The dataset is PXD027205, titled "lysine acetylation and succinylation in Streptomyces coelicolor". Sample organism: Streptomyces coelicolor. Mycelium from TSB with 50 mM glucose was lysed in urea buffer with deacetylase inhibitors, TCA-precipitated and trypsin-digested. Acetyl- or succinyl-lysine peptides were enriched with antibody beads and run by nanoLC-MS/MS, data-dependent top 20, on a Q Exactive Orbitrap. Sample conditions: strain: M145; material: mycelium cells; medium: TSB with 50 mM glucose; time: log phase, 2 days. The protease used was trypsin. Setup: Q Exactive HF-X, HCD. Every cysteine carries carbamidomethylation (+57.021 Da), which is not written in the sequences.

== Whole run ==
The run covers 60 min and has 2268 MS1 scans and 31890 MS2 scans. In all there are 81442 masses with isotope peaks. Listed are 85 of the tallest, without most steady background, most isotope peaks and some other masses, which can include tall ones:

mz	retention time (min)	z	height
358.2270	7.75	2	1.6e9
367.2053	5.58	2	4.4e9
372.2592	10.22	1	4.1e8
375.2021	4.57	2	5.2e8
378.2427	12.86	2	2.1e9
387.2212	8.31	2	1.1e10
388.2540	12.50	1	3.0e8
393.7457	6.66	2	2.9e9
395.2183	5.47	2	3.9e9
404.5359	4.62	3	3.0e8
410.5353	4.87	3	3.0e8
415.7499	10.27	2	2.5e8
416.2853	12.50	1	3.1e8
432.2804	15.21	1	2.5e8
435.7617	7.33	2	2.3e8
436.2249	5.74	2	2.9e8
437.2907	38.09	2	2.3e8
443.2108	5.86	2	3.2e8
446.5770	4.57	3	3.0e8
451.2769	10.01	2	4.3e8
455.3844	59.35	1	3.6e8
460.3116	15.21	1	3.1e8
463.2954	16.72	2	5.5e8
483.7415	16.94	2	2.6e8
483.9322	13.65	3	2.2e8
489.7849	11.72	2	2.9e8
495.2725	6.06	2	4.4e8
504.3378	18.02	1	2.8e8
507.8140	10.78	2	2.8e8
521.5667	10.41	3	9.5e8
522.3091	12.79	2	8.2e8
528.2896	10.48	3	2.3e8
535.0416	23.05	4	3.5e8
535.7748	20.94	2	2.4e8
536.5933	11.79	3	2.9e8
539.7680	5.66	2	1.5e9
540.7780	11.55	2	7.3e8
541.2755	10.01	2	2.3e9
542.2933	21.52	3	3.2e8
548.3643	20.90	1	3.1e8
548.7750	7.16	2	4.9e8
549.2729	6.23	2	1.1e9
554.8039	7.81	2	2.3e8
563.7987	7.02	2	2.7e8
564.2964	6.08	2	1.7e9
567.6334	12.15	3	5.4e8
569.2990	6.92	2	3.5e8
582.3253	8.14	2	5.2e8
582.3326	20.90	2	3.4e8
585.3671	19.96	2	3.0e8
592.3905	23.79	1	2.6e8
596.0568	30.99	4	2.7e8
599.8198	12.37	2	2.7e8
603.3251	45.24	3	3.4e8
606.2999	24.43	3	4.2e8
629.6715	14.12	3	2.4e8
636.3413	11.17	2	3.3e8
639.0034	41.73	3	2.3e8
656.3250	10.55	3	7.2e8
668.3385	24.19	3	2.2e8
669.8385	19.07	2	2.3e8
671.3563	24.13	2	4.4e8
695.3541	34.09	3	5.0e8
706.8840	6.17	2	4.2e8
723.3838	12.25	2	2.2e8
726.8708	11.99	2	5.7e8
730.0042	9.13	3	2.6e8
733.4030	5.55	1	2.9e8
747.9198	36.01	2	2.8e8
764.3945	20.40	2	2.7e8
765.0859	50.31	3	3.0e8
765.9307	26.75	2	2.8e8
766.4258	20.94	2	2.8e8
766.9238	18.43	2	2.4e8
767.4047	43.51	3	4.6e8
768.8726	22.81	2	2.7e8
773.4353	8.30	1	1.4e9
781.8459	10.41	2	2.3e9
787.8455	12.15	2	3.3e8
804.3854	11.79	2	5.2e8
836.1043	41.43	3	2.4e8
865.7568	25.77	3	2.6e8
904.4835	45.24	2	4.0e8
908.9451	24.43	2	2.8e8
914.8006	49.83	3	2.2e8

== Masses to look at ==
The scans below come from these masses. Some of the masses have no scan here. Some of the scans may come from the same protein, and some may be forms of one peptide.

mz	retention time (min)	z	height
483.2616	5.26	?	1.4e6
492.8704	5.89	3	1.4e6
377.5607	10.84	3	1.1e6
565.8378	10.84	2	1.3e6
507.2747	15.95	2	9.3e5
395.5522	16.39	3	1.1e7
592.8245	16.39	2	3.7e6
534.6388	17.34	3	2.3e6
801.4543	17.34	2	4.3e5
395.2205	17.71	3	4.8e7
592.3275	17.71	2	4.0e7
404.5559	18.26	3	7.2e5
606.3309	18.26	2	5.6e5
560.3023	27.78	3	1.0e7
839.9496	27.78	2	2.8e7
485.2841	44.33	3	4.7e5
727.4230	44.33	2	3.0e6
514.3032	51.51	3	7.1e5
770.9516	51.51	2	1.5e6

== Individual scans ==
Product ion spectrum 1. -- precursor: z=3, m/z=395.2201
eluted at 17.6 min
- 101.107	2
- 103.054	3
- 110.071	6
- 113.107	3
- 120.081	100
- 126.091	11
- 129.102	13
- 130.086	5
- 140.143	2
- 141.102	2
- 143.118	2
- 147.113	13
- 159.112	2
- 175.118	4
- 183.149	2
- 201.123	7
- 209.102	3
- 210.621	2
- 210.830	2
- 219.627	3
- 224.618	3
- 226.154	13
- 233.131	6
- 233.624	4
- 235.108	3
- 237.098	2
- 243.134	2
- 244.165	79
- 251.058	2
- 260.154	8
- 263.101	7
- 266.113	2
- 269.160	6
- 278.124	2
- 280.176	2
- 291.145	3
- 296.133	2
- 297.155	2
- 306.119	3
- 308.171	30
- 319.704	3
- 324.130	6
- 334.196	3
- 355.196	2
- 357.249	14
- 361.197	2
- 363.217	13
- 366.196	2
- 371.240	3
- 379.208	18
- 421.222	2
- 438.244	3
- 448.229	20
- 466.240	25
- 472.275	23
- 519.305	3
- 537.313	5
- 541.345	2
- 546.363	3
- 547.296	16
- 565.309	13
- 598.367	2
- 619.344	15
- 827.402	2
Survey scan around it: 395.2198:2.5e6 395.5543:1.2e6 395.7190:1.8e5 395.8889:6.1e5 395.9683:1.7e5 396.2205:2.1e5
First choice: K(+42.01)HASVFDLPK
ID confidence: confident, 99%
Source protein: Phosphoglycerate kinase (pgk, Q9Z519)
Annotation: 120.081 = F immonium, 244.165 = y2, 308.171 = b2, 466.240 = b4, 472.275 = y4, 448.229 = b4-H2O, 379.208 = b3, 547.296 = b5-H2O, 619.344 = y5, 357.249 = y3, 129.102 = y1-H2O, 226.154 = y2-H2O, 565.309 = b5, 147.113 = y1, 126.091 = K(ac)-NH3 immonium, 263.101 = internal FD, 110.071 = H immonium, 130.086 = y1-NH3, 537.313 = a5, 233.624 = b4²⁺, 438.244 = a4, 224.618 = b4-H2O²⁺, 291.145 = b2-NH3, 209.102 = internal HA, 235.108 = internal FD-CO, 361.197 = b3-H2O, 827.402 = b7, 280.176 = a2, 143.118 = a1, 278.124 = internal HAS-H2O, 101.107 = K immonium, 296.133 = internal HAS

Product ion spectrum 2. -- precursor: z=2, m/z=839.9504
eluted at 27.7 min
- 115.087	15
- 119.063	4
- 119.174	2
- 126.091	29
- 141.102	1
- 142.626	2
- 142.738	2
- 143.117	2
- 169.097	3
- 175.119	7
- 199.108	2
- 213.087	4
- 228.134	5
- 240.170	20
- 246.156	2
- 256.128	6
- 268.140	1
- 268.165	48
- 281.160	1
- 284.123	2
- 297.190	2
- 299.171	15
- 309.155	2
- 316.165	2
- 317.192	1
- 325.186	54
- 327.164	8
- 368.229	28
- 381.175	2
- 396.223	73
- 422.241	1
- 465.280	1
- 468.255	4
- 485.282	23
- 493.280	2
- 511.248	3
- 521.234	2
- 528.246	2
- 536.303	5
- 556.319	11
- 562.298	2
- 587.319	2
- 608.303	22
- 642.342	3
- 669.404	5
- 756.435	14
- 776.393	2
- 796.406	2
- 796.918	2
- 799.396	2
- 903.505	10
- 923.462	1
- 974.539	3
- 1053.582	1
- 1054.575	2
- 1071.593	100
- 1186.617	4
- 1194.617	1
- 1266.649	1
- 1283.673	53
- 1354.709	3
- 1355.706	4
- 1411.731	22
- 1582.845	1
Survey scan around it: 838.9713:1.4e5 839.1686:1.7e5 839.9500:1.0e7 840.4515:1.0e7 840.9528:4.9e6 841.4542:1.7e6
First choice: PK(+42.01)GAPDPAFSLAPAAAR
ID confidence: confident, 99%
Source protein: Phosphoglycerate kinase (pgk, Q9Z519)
Annotation: 1071.593 = y11, 396.223 = b4, 325.186 = b3, 1283.673 = y13, 268.165 = b2, 126.091 = K(ac)-NH3 immonium, 368.229 = a4, 485.282 = y5, 608.303 = b6, 1411.731 = y15, 240.170 = a2, 299.171 = internal K(+42.01)GA, 756.435 = y8, 556.319 = y6, 903.505 = y9, 175.119 = y1, 669.404 = y7, 228.134 = internal K(+42.01)G, 536.303 = y11²⁺, 213.087 = internal PD, 1186.617 = y12, 1355.706 = y14 13C, 468.255 = y5-NH3, 1354.709 = y14, 974.539 = y10, 169.097 = internal AP, 642.342 = y13²⁺, 381.175 = internal APDP, 587.319 = internal PAFSLA, 246.156 = y2, 528.246 = internal PDPAF, 493.280 = b5, 776.393 = b8, 562.298 = b11²⁺, 1054.575 = y11-NH3, 316.165 = internal PAF, 297.190 = a3, 143.117 = K(ac) immonium, 284.123 = internal APD, 1266.649 = y13-NH3, 923.462 = b9, 1053.582 = y11-H2O, 1194.617 = b12, 141.102 = internal AP-CO, 465.280 = a5, 317.192 = y3

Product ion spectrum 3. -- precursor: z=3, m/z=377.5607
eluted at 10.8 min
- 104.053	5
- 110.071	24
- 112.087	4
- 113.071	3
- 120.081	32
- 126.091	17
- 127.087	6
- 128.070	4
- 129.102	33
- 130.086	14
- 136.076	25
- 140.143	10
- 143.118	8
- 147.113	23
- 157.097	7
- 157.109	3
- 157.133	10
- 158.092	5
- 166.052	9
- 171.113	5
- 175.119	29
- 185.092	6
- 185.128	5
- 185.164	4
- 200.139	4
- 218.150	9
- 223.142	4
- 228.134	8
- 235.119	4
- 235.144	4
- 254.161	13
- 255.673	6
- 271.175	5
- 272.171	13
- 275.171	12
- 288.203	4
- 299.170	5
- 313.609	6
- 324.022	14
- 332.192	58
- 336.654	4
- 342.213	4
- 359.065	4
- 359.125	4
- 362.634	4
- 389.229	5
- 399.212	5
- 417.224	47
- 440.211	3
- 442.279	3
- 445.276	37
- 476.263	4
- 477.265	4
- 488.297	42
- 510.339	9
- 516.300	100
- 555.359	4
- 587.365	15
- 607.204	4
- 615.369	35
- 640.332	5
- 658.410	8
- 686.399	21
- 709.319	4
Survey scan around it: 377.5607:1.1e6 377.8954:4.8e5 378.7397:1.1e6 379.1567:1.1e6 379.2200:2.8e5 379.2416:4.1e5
First choice: RPYVVALGGAK
ID confidence: confident, 99%
Source protein: Phosphoglycerate kinase (pgk, Q9Z519)
Annotation: 332.192 = y4, 417.224 = b3, 445.276 = y5, 129.102 = y1-H2O, 136.076 = Y immonium, 147.113 = y1, 686.399 = b6, 130.086 = y1-NH3, 254.161 = b2, 275.171 = y3, 157.133 = internal AL-CO, 218.150 = y2, 143.118 = internal VA-CO, 228.134 = internal LGG, 185.128 = internal AL, 389.229 = a3, 299.170 = internal ALGG, 171.113 = internal VA, 399.212 = b3-H2O, 223.142 = y5²⁺, 112.087 = R-NH3 immonium, 200.139 = y2-H2O

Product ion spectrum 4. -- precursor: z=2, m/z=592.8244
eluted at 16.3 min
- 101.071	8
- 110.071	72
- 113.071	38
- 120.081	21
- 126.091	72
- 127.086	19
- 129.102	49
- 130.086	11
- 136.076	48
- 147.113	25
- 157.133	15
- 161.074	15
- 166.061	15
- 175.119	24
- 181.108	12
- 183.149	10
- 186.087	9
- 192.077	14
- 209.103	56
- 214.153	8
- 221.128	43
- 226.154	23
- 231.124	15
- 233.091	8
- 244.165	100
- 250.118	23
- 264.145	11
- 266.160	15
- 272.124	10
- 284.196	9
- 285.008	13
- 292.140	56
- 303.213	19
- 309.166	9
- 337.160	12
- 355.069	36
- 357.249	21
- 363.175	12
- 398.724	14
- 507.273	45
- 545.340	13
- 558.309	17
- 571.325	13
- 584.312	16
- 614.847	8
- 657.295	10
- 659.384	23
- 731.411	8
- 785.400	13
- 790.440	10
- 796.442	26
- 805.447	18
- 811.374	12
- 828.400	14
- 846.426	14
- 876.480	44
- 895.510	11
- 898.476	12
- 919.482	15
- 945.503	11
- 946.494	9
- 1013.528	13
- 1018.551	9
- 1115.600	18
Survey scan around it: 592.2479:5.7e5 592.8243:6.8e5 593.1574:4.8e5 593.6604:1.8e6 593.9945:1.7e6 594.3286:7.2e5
Against scan 1, the neutral mass is about 1.00 Da heavier. Recurring here: scan 1's y1, y2 and y3. Shifted by that mass: that scan's b2 to 309.166, b7 to 828.400.
First choice: K(+43.01)HASVFDLPK
ID confidence: probable, 90%
Source protein: Phosphoglycerate kinase (pgk, Q9Z519)
Annotation: 244.165 = y2, 110.071 = H immonium, 292.140 = b2-NH3, 129.102 = y1-H2O, 507.273 = y9²⁺, 876.480 = y8, 147.113 = y1, 226.154 = y2-H2O, 357.249 = y3, 120.081 = F immonium, 805.447 = y7, 584.312 = prec-NH3²⁺, 828.400 = b7, 363.175 = b3-NH3, 811.374 = b7-NH3, 130.086 = y1-NH3, 309.166 = b2

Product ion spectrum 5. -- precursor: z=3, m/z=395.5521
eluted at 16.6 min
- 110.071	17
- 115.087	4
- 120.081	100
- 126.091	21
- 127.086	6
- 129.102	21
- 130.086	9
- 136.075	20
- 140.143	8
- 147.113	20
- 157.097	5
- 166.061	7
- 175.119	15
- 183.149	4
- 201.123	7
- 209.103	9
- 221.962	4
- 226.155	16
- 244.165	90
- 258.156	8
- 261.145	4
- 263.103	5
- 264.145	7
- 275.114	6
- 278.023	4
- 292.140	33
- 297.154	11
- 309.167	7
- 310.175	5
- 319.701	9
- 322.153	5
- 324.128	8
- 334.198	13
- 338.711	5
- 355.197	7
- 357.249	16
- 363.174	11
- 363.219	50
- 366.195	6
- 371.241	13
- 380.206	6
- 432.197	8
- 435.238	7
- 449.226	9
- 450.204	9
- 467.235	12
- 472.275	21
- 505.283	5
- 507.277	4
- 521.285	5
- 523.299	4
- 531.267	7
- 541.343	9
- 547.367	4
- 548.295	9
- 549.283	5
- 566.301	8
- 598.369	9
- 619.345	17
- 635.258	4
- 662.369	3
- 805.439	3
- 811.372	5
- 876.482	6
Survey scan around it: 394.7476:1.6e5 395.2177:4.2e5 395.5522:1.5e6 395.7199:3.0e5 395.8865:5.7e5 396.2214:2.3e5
The same neutral mass as scan 4, in a different charge state and at about the same time. The peaks in common include that scan's b2, y1, y2, y3, y7, y8 and y9²⁺.
First choice: K(+43.01)HASVFDLPK
ID confidence: likely, 70%
Also possible: (+43.01)-KHASVFDLPK (unlikely, 20%)
Source protein: Phosphoglycerate kinase (pgk, Q9Z519)
Annotation for the first candidate: 120.081 = F immonium, 244.165 = y2, 292.140 = b2-NH3, 472.275 = y4, 129.102 = y1-H2O, 147.113 = y1, 110.071 = H immonium, 619.345 = y5, 357.249 = y3, 226.155 = y2-H2O, 467.235 = b4, 363.174 = b3-NH3, 548.295 = b5-H2O, 209.103 = internal HA, 449.226 = b4-H2O, 130.086 = y1-NH3, 450.204 = b4-NH3, 566.301 = b5, 309.167 = b2, 876.482 = y8, 380.206 = b3, 263.103 = internal FD, 549.283 = b5-NH3, 310.175 = y5²⁺, 811.372 = b7-NH3, 507.277 = y9²⁺, 805.439 = y7

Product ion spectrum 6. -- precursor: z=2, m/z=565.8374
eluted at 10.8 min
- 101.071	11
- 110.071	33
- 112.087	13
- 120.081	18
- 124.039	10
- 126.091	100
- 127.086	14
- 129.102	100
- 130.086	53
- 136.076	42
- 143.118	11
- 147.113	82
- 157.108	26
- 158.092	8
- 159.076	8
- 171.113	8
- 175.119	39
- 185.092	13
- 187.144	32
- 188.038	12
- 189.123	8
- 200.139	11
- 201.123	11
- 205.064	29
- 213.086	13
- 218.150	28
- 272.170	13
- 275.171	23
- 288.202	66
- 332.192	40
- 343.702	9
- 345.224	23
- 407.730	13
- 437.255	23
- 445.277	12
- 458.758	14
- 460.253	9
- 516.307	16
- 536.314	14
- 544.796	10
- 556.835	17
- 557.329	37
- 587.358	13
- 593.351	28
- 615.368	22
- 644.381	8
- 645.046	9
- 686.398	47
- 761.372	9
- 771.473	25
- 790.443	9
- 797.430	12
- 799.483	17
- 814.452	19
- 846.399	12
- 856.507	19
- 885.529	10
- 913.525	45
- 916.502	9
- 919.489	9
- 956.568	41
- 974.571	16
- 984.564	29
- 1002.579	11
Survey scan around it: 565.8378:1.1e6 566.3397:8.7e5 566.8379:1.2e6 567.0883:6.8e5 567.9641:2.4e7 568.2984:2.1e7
The same neutral mass as scan 3, at another charge and at about the same time. Shared peaks include that scan's b6, y1, y2, y3, y4 and y5.
First choice: RPYVVALGGAK
ID confidence: confident, 99%
Source protein: Phosphoglycerate kinase (pgk, Q9Z519)
Annotation: 129.102 = y1-H2O, 147.113 = y1, 130.086 = y1-NH3, 686.398 = b6, 913.525 = b9, 136.076 = Y immonium, 956.568 = a10, 332.192 = y4, 557.329 = prec-NH3²⁺, 984.564 = b10, 218.150 = y2, 275.171 = y3, 615.368 = b5, 856.507 = b8, 556.835 = prec-H2O²⁺, 799.483 = b7, 974.571 = y10, 112.087 = R-NH3 immonium, 445.277 = y5, 200.139 = y2-H2O, 201.123 = y2-NH3, 885.529 = a9, 343.702 = b6²⁺

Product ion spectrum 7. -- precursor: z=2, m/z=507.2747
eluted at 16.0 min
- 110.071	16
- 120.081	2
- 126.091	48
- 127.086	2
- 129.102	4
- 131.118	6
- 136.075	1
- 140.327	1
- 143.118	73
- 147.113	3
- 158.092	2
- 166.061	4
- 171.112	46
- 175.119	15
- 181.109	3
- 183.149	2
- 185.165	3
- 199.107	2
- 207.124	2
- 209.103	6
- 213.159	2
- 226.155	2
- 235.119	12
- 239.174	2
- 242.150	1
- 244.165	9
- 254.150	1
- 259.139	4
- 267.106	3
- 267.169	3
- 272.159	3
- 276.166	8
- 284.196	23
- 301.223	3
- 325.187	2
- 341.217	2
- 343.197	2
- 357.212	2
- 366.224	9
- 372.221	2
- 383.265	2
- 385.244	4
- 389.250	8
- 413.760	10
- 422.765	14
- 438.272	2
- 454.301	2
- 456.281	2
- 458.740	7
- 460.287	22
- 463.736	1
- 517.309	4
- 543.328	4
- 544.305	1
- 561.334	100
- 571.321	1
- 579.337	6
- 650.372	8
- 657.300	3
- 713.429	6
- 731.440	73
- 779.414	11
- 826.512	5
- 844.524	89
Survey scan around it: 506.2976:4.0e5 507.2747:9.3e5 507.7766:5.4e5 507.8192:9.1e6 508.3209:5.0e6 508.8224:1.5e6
Against scan 1, this peptide measures about 170.10 Da lighter. The peaks in common include scan 1's y1 and y2. Shifted by that mass: scan 1's b3 to 209.103 (b2 here), b7 to 657.300 (b6 here).
First choice: HASVFDLPK
ID confidence: probable, 90%
Source protein: Phosphoglycerate kinase (pgk, Q9Z519)
Annotation: 110.071 = H immonium, 244.165 = y2, 209.103 = b2, 129.102 = y1-H2O, 657.300 = b6, 147.113 = y1, 181.109 = a2, 226.155 = y2-H2O, 120.081 = F immonium

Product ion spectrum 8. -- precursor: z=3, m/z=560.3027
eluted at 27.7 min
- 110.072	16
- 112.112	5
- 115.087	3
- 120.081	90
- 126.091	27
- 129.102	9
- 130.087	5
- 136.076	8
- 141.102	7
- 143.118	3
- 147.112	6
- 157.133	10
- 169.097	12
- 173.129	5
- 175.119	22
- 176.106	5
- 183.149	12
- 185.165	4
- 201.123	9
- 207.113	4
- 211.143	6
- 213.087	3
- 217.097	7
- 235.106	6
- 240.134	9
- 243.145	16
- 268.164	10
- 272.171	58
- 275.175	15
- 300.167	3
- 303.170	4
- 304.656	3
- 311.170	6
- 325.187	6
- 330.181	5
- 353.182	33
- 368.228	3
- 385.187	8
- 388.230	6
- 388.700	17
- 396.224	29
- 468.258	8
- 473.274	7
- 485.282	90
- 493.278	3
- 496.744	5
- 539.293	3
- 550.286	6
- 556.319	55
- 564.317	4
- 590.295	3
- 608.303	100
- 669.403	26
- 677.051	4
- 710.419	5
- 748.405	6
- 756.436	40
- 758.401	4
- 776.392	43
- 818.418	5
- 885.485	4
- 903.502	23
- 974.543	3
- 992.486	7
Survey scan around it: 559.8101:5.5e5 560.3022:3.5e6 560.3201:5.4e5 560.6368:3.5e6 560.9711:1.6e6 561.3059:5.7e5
Same neutral mass as scan 2, in a different charge state and at about the same time. The peaks in common include that scan's b8, y1, y5, y6, y7, y8, y9 and y10.
First choice: PK(+42.01)GAPDPAFSLAPAAAR
ID confidence: confident, 99%
Source protein: Phosphoglycerate kinase (pgk, Q9Z519)
Annotation: 608.303 = b6, 120.081 = F immonium, 485.282 = y5, 556.319 = y6, 776.392 = b8, 756.436 = y8, 353.182 = b7²⁺, 396.224 = b4, 126.091 = K(ac)-NH3 immonium, 669.403 = y7, 903.502 = y9, 175.119 = y1, 388.700 = b8²⁺, 243.145 = y5²⁺, 169.097 = internal AP, 268.164 = b2, 240.134 = internal APA, 201.123 = internal SL, 468.258 = y5-NH3, 992.486 = b10-H2O, 217.097 = internal FS-H2O, 141.102 = internal AP-CO, 325.187 = b3, 388.230 = y4, 235.106 = internal FS, 311.170 = internal APAA, 496.744 = b10-H2O²⁺, 173.129 = internal SL-CO, 207.113 = internal FS-CO, 885.485 = y9-H2O, 590.295 = b6-H2O, 143.118 = K(ac) immonium, 539.293 = y6-NH3, 368.228 = a4, 974.543 = y10, 300.167 = y3-NH3, 213.087 = internal PD, 493.278 = b5, 304.656 = b6²⁺

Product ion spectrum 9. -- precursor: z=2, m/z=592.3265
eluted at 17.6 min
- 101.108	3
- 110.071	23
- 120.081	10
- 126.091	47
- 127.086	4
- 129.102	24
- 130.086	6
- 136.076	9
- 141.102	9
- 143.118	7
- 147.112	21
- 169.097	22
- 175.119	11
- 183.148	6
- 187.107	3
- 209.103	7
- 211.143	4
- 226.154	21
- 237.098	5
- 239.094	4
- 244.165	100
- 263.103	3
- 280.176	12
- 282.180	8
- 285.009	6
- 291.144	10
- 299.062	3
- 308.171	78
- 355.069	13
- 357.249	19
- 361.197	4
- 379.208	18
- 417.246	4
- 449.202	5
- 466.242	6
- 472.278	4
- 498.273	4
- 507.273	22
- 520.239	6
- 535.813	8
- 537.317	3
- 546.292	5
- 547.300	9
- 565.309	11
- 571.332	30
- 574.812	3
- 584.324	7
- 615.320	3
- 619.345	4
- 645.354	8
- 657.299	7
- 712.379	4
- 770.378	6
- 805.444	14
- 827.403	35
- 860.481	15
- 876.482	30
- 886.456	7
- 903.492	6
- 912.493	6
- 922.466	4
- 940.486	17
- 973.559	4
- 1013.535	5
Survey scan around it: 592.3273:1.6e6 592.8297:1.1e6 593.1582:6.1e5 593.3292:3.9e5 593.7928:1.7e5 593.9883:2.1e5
The same neutral mass as scan 1, in a different charge state and at about the same time. The peaks in common include scan 1's b4, b5, b7, y1, y2, y3, y4 and y5.
First choice: K(+42.01)HASVFDLPK
ID confidence: confident, 99%
Source protein: Phosphoglycerate kinase (pgk, Q9Z519)
Annotation: 244.165 = y2, 308.171 = b2, 126.091 = K(ac)-NH3 immonium, 827.403 = b7, 876.482 = y8, 129.102 = y1-H2O, 110.071 = H immonium, 507.273 = y9²⁺, 169.097 = internal SV-H2O, 147.112 = y1, 226.154 = y2-H2O, 357.249 = y3, 379.208 = b3, 940.486 = b8, 805.444 = y7, 280.176 = a2, 565.309 = b5, 291.144 = b2-NH3, 120.081 = F immonium, 547.300 = b5-H2O, 209.103 = internal HA, 143.118 = a1, 183.148 = internal LP-CO, 912.493 = a8, 466.242 = b4, 130.086 = y1-NH3, 449.202 = internal SVFD, 1013.535 = y9, 712.379 = b6, 619.345 = y5, 211.143 = internal LP, 361.197 = b3-H2O, 472.278 = y4, 498.273 = y9-H2O²⁺, 537.317 = a5, 187.107 = internal SV, 263.103 = internal FD, 101.108 = K immonium

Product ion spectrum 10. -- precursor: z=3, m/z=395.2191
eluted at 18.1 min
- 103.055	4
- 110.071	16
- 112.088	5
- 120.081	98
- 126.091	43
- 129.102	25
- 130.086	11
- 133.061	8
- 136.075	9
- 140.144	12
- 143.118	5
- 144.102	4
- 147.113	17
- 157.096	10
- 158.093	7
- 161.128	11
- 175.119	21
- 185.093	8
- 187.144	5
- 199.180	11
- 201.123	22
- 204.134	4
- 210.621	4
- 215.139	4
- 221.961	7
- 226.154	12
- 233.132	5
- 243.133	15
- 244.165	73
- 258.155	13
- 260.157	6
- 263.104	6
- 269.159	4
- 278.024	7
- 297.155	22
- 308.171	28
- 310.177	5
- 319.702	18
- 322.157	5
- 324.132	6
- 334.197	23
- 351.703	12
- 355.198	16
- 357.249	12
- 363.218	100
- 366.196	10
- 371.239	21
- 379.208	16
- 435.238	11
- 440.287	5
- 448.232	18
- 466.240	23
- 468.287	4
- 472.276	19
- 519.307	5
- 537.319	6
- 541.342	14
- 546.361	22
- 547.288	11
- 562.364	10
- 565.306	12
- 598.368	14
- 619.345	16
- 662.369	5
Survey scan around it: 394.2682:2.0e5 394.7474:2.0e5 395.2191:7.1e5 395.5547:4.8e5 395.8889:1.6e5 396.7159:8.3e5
The same neutral mass as scan 9, at another charge. The peaks in common include scan 9's b3, b4, b5, y1, y2, y3, y4 and y5.
First choice: K(+42.01)HASVFDLPK
ID confidence: confident, 99%
Source protein: Phosphoglycerate kinase (pgk, Q9Z519)
Annotation: 120.081 = F immonium, 244.165 = y2, 126.091 = K(ac)-NH3 immonium, 308.171 = b2, 129.102 = y1-H2O, 466.240 = b4, 472.276 = y4, 448.232 = b4-H2O, 147.113 = y1, 110.071 = H immonium, 379.208 = b3, 619.345 = y5, 226.154 = y2-H2O, 565.306 = b5, 357.249 = y3, 130.086 = y1-NH3, 310.177 = y5²⁺, 143.118 = a1

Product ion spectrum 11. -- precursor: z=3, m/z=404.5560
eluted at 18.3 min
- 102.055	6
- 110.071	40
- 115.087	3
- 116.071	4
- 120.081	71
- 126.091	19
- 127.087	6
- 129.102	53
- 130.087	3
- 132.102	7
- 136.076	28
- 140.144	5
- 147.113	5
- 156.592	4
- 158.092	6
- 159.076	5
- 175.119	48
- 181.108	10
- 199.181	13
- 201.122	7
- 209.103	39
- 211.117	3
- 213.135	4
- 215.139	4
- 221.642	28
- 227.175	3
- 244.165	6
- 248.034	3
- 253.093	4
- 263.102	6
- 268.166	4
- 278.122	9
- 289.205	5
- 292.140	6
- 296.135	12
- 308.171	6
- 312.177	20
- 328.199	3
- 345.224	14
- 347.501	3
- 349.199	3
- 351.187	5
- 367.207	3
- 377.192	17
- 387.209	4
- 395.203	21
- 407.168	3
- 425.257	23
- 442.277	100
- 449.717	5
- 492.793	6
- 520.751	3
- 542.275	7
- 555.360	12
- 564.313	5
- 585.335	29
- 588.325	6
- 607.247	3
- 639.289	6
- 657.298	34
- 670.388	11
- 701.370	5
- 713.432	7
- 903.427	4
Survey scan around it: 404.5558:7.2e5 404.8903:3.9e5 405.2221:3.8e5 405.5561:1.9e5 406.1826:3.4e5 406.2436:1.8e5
Relative to scan 7, the neutral mass is about 198.11 Da heavier. Shared peaks include scan 7's b2 and b6. Shifted by that mass: scan 7's y1 to 345.224 (y2 here), y2 to 442.277 (y3 here).
First choice: HASVFDLPK(+42.01)R
ID confidence: confident, 99%
Source protein: Phosphoglycerate kinase (pgk, Q9Z519)
Annotation: 442.277 = y3, 120.081 = F immonium, 175.119 = y1, 110.071 = H immonium, 209.103 = b2, 657.298 = b6, 221.642 = y3²⁺, 395.203 = b4, 126.091 = K(ac)-NH3 immonium, 377.192 = b4-H2O, 345.224 = y2, 296.135 = b3, 555.360 = y4, 670.388 = y5, 181.108 = a2, 278.122 = b3-H2O, 542.275 = b5, 263.102 = internal FD, 639.289 = b6-H2O, 158.092 = y1-NH3, 159.076 = internal AS, 268.166 = internal PK(+42.01), 328.199 = y2-NH3, 367.207 = a4

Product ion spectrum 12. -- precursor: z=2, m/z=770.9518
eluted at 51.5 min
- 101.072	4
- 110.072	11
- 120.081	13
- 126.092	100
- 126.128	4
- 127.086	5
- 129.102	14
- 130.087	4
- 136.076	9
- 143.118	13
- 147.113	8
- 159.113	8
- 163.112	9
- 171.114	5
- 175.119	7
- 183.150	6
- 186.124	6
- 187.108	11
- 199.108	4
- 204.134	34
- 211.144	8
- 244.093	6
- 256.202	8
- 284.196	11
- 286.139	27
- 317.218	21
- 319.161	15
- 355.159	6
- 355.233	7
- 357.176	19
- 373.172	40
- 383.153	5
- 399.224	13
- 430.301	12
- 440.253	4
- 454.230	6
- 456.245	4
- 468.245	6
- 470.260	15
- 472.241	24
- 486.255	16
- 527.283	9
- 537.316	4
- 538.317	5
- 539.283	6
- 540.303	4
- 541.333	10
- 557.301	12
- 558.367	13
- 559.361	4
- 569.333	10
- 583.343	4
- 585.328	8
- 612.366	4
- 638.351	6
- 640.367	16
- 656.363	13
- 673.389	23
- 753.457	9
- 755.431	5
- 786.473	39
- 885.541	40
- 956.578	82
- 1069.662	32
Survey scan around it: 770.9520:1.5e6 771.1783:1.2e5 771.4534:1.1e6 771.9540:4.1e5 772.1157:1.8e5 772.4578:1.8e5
First choice: VSDK(+42.01)LAVIDQLLGK
ID confidence: confident, 99%
Source protein: Phosphoglycerate kinase (pgk, Q9Z519)
Annotation: 126.092 = K(ac)-NH3 immonium, 956.578 = y9, 885.541 = y8, 373.172 = internal SDK(+42.01), 786.473 = y7, 204.134 = y2, 1069.662 = y10, 286.139 = internal DK(+42.01), 472.241 = b4, 673.389 = y6, 317.218 = y3, 357.176 = internal IDQ, 486.255 = internal SDK(+42.01)L, 470.260 = internal DK(+42.01)LA, 129.102 = y1-H2O, 656.363 = b6, 399.224 = internal DK(+42.01)L, 558.367 = y5, 143.118 = K(ac) immonium, 430.301 = y4, 284.196 = internal K(+42.01)L, 187.108 = b2, 541.333 = y5-NH3, 159.113 = a2, 256.202 = internal K(+42.01)L-CO, 585.328 = b5, 147.113 = y1, 355.233 = internal K(+42.01)LA, 355.159 = internal SDK(+42.01)-H2O, 638.351 = b6-H2O, 454.230 = b4-H2O, 244.093 = internal DQ, 186.124 = y2-H2O, 755.431 = b7, 171.114 = internal AV, 101.072 = Q immonium, 130.087 = y1-NH3, 456.245 = internal VIDQ

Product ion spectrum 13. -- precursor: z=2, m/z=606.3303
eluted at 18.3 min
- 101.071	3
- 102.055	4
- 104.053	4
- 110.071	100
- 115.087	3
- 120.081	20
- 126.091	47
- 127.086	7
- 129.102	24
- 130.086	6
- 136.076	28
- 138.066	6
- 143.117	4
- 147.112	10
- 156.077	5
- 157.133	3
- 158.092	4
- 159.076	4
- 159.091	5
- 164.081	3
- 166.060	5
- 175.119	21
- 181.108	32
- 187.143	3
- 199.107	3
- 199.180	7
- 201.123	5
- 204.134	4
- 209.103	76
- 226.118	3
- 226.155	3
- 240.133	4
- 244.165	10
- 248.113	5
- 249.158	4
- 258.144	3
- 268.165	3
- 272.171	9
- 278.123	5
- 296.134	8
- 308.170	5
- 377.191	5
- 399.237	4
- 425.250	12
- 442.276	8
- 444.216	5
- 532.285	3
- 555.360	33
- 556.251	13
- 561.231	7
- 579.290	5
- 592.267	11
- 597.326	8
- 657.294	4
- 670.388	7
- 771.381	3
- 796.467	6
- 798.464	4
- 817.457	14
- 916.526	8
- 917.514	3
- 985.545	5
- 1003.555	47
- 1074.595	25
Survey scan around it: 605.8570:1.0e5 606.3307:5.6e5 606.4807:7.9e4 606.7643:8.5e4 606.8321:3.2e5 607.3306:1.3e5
The same neutral mass as scan 11, in a different charge state and at about the same time. The peaks in common include scan 11's b2, b3, b6, y1, y3, y4 and y5.
First choice: HASVFDLPK(+42.01)R
ID confidence: confident, 99%
Source protein: Phosphoglycerate kinase (pgk, Q9Z519)
Annotation: 110.071 = H immonium, 209.103 = b2, 126.091 = K(ac)-NH3 immonium, 1003.555 = y8, 555.360 = y4, 181.108 = a2, 1074.595 = y9, 175.119 = y1, 120.081 = F immonium, 817.457 = y6, 425.250 = y3-NH3, 296.134 = b3, 597.326 = prec-H2O²⁺, 442.276 = y3, 916.526 = y7, 670.388 = y5, 985.545 = y8-H2O, 278.123 = b3-H2O, 377.191 = b4-H2O, 143.117 = K(ac) immonium, 657.294 = b6, 240.133 = internal ASV-H2O, 158.092 = y1-NH3, 159.076 = internal AS, 268.165 = internal PK(+42.01), 258.144 = internal ASV

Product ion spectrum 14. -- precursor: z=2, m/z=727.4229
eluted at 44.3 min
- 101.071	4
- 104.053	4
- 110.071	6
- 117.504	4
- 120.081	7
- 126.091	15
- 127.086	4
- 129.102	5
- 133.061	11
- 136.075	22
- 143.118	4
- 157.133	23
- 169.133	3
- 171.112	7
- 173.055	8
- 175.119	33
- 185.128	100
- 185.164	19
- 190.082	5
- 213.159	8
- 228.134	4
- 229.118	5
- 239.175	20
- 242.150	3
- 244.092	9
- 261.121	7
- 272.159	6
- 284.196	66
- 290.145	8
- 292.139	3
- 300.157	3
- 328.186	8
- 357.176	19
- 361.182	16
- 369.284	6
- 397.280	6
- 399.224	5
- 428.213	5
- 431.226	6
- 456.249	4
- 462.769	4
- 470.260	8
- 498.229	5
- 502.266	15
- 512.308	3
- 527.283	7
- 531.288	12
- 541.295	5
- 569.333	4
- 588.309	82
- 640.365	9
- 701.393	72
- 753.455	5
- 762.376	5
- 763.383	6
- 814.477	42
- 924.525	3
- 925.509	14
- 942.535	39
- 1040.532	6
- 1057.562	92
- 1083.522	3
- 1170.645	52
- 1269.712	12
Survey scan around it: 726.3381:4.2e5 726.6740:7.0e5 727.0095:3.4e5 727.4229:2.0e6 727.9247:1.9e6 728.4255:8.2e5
First choice: LAVIDQLLGK(+42.01)ADR
ID confidence: confident, 99%
Source protein: Phosphoglycerate kinase (pgk, Q9Z519)
Annotation: 185.128 = b2, 1057.562 = y9, 588.309 = y5, 701.393 = y6, 284.196 = b3, 1170.645 = y10, 814.477 = y7, 942.535 = y8, 175.119 = y1, 157.133 = a2, 185.164 = internal VI-CO, 357.176 = internal IDQ, 361.182 = y3, 126.091 = K(ac)-NH3 immonium, 925.509 = y8-NH3, 531.288 = y4, 1269.712 = y11, 640.365 = b6, 244.092 = internal DQ, 213.159 = internal VI, 328.186 = internal VID, 290.145 = y2, 470.260 = internal IDQL, 171.112 = internal AV, 1040.532 = y9-NH3, 369.284 = a4, 397.280 = b4, 753.455 = b7, 399.224 = internal AVID, 229.118 = internal ID, 101.071 = Q immonium, 143.118 = K(ac) immonium, 462.769 = y8-H2O²⁺, 228.134 = internal GK(+42.01), 512.308 = b5, 242.150 = internal QL, 924.525 = y8-H2O

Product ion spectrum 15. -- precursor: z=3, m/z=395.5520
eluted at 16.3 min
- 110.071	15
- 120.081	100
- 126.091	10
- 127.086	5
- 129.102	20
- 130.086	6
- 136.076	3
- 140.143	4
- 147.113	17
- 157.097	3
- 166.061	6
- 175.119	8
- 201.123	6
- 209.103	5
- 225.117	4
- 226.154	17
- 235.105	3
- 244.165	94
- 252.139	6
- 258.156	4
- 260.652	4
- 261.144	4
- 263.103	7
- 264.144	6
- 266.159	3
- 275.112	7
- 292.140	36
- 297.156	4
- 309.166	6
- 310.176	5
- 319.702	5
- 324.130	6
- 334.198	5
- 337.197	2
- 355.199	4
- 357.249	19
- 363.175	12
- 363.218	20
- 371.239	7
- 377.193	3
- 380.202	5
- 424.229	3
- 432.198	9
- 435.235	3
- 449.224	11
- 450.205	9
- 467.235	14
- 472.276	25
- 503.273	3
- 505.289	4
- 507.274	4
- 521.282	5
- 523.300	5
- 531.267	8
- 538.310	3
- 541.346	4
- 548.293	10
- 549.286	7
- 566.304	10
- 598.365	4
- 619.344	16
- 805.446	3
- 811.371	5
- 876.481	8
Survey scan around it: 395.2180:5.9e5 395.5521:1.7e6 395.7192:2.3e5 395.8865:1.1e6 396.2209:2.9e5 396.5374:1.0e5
The same neutral mass as scan 4, at another charge and at about the same time. Recurring here: scan 4's b2, y1, y2, y3, y7, y8 and y9²⁺.
First choice: K(+43.01)HASVFDLPK
ID confidence: likely, 75%
Also possible: (+43.01)-KHASVFDLPK (unlikely, 15%)
Source protein: Phosphoglycerate kinase (pgk, Q9Z519)
Annotation for the first candidate: 120.081 = F immonium, 244.165 = y2, 292.140 = b2-NH3, 472.276 = y4, 129.102 = y1-H2O, 357.249 = y3, 147.113 = y1, 226.154 = y2-H2O, 619.344 = y5, 110.071 = H immonium, 467.235 = b4, 363.175 = b3-NH3, 449.224 = b4-H2O, 548.293 = b5-H2O, 566.304 = b5, 450.205 = b4-NH3, 876.481 = y8, 263.103 = internal FD, 309.166 = b2, 130.086 = y1-NH3, 380.202 = b3, 209.103 = internal HA, 310.176 = y5²⁺, 811.371 = b7-NH3, 225.117 = b4-H2O²⁺, 507.274 = y9²⁺, 805.446 = y7, 235.105 = internal FD-CO, 538.310 = a5

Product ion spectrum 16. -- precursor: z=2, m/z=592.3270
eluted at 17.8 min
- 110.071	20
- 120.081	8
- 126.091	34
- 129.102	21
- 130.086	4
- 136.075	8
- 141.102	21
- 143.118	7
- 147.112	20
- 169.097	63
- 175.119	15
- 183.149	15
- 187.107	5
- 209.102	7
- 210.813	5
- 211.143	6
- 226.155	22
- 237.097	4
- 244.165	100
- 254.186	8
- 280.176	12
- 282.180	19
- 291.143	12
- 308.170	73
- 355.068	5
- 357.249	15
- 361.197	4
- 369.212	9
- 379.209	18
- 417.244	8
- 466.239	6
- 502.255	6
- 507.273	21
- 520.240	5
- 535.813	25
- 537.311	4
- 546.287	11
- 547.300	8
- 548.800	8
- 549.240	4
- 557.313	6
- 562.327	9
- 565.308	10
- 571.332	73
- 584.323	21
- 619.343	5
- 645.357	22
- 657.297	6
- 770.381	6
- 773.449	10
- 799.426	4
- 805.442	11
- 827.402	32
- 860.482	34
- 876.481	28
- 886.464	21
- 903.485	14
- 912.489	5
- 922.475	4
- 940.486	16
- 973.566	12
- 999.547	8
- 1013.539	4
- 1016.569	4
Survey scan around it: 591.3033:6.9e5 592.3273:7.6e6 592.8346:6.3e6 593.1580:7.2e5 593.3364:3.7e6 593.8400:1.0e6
The same neutral mass as scan 1, in a different charge state and at about the same time. The peaks in common include that scan's b3, b4, b5, b7, y1, y2, y3 and y5.
First choice: K(+42.01)HASVFDLPK
ID confidence: confident, 99%
Source protein: Phosphoglycerate kinase (pgk, Q9Z519)
Annotation: 244.165 = y2, 308.170 = b2, 169.097 = internal SV-H2O, 126.091 = K(ac)-NH3 immonium, 827.402 = b7, 876.481 = y8, 226.155 = y2-H2O, 129.102 = y1-H2O, 507.273 = y9²⁺, 147.112 = y1, 110.071 = H immonium, 379.209 = b3, 940.486 = b8, 357.249 = y3, 183.149 = internal LP-CO, 280.176 = a2, 291.143 = b2-NH3, 805.442 = y7, 565.308 = b5, 120.081 = F immonium, 547.300 = b5-H2O, 209.102 = internal HA, 143.118 = a1, 466.239 = b4, 211.143 = internal LP, 912.489 = a8, 619.343 = y5, 187.107 = internal SV, 361.197 = b3-H2O, 130.086 = y1-NH3, 922.475 = b8-H2O, 537.311 = a5, 1013.539 = y9

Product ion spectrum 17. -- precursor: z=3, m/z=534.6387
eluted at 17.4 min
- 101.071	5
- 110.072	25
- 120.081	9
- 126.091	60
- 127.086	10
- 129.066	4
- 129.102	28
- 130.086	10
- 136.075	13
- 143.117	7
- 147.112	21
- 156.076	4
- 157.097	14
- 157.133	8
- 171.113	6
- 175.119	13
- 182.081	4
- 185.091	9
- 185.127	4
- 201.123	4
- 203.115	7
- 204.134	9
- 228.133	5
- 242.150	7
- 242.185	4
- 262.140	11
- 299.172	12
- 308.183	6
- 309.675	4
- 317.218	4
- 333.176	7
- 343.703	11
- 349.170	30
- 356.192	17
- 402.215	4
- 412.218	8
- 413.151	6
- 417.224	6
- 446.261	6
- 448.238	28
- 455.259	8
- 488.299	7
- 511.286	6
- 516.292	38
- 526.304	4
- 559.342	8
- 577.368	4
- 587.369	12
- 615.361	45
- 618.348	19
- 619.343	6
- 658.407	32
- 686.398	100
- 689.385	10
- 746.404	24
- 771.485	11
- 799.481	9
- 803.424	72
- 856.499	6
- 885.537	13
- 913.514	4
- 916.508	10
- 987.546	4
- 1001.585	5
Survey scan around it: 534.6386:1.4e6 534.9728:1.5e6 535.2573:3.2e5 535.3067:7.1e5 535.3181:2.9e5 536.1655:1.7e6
Against scan 3, this peptide measures about 471.23 Da heavier. The peaks in common include scan 3's b3, b6 and y1. Moved by the same mass: scan 3's y2 to 689.385 (y6 here), y3 to 746.404 (y7 here), y4 to 803.424 (y8 here), y5 to 916.508 (y9 here).
First choice: RPYVVALGGAK(+42.01)VSDK
ID confidence: confident, 99%
Source protein: Phosphoglycerate kinase (pgk, Q9Z519)
Annotation: 686.398 = b6, 803.424 = y8, 126.091 = K(ac)-NH3 immonium, 615.361 = b5, 516.292 = b4, 658.407 = a6, 349.170 = y3, 129.102 = y1-H2O, 448.238 = y4, 746.404 = y7, 147.112 = y1, 618.348 = y5, 356.192 = internal GGAK(+42.01), 136.075 = Y immonium, 299.172 = internal GAK(+42.01), 587.369 = a5, 262.140 = y2, 343.703 = b6²⁺, 771.485 = a7, 689.385 = y6, 916.508 = y9, 130.086 = y1-NH3, 799.481 = b7, 157.133 = internal AL-CO, 242.150 = internal AK(+42.01), 143.117 = K(ac) immonium, 488.299 = a4, 308.183 = b5²⁺, 417.224 = b3, 171.113 = internal VA, 856.499 = b8, 228.133 = internal LGG, 101.071 = internal GA-CO, 987.546 = y10, 185.127 = internal AL, 309.675 = y5²⁺, 129.066 = internal GA, 402.215 = y8²⁺, 913.514 = b9

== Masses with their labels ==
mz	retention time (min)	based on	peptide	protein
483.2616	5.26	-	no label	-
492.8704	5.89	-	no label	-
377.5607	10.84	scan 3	RPYVVALGGAK	pgk
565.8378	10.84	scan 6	RPYVVALGGAK	pgk
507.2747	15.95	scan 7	HASVFDLPK	pgk
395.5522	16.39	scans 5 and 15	K(+43.01)HASVFDLPK (site uncertain)	pgk
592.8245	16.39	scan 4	K(+43.01)HASVFDLPK	pgk
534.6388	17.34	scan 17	RPYVVALGGAK(+42.01)VSDK	pgk
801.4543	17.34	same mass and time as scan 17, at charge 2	RPYVVALGGAK(+42.01)VSDK	pgk
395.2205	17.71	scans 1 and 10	K(+42.01)HASVFDLPK	pgk
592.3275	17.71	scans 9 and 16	K(+42.01)HASVFDLPK	pgk
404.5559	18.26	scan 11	HASVFDLPK(+42.01)R	pgk
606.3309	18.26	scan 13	HASVFDLPK(+42.01)R	pgk
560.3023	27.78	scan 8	PK(+42.01)GAPDPAFSLAPAAAR	pgk
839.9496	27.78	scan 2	PK(+42.01)GAPDPAFSLAPAAAR	pgk
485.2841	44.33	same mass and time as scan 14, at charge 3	LAVIDQLLGK(+42.01)ADR	pgk
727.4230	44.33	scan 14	LAVIDQLLGK(+42.01)ADR	pgk
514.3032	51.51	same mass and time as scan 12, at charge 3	VSDK(+42.01)LAVIDQLLGK	pgk
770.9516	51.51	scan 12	VSDK(+42.01)LAVIDQLLGK	pgk

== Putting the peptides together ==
- Scans 1, 2, 3, 4, 5, 6, 7, 8, 9, 10, 11, 12, 13, 14, 15, 16 and 17: 8 peptides of Phosphoglycerate kinase (pgk, Q9Z519). These scans cover residues 64-80, 157-167 and 192-219 of its 403 residues.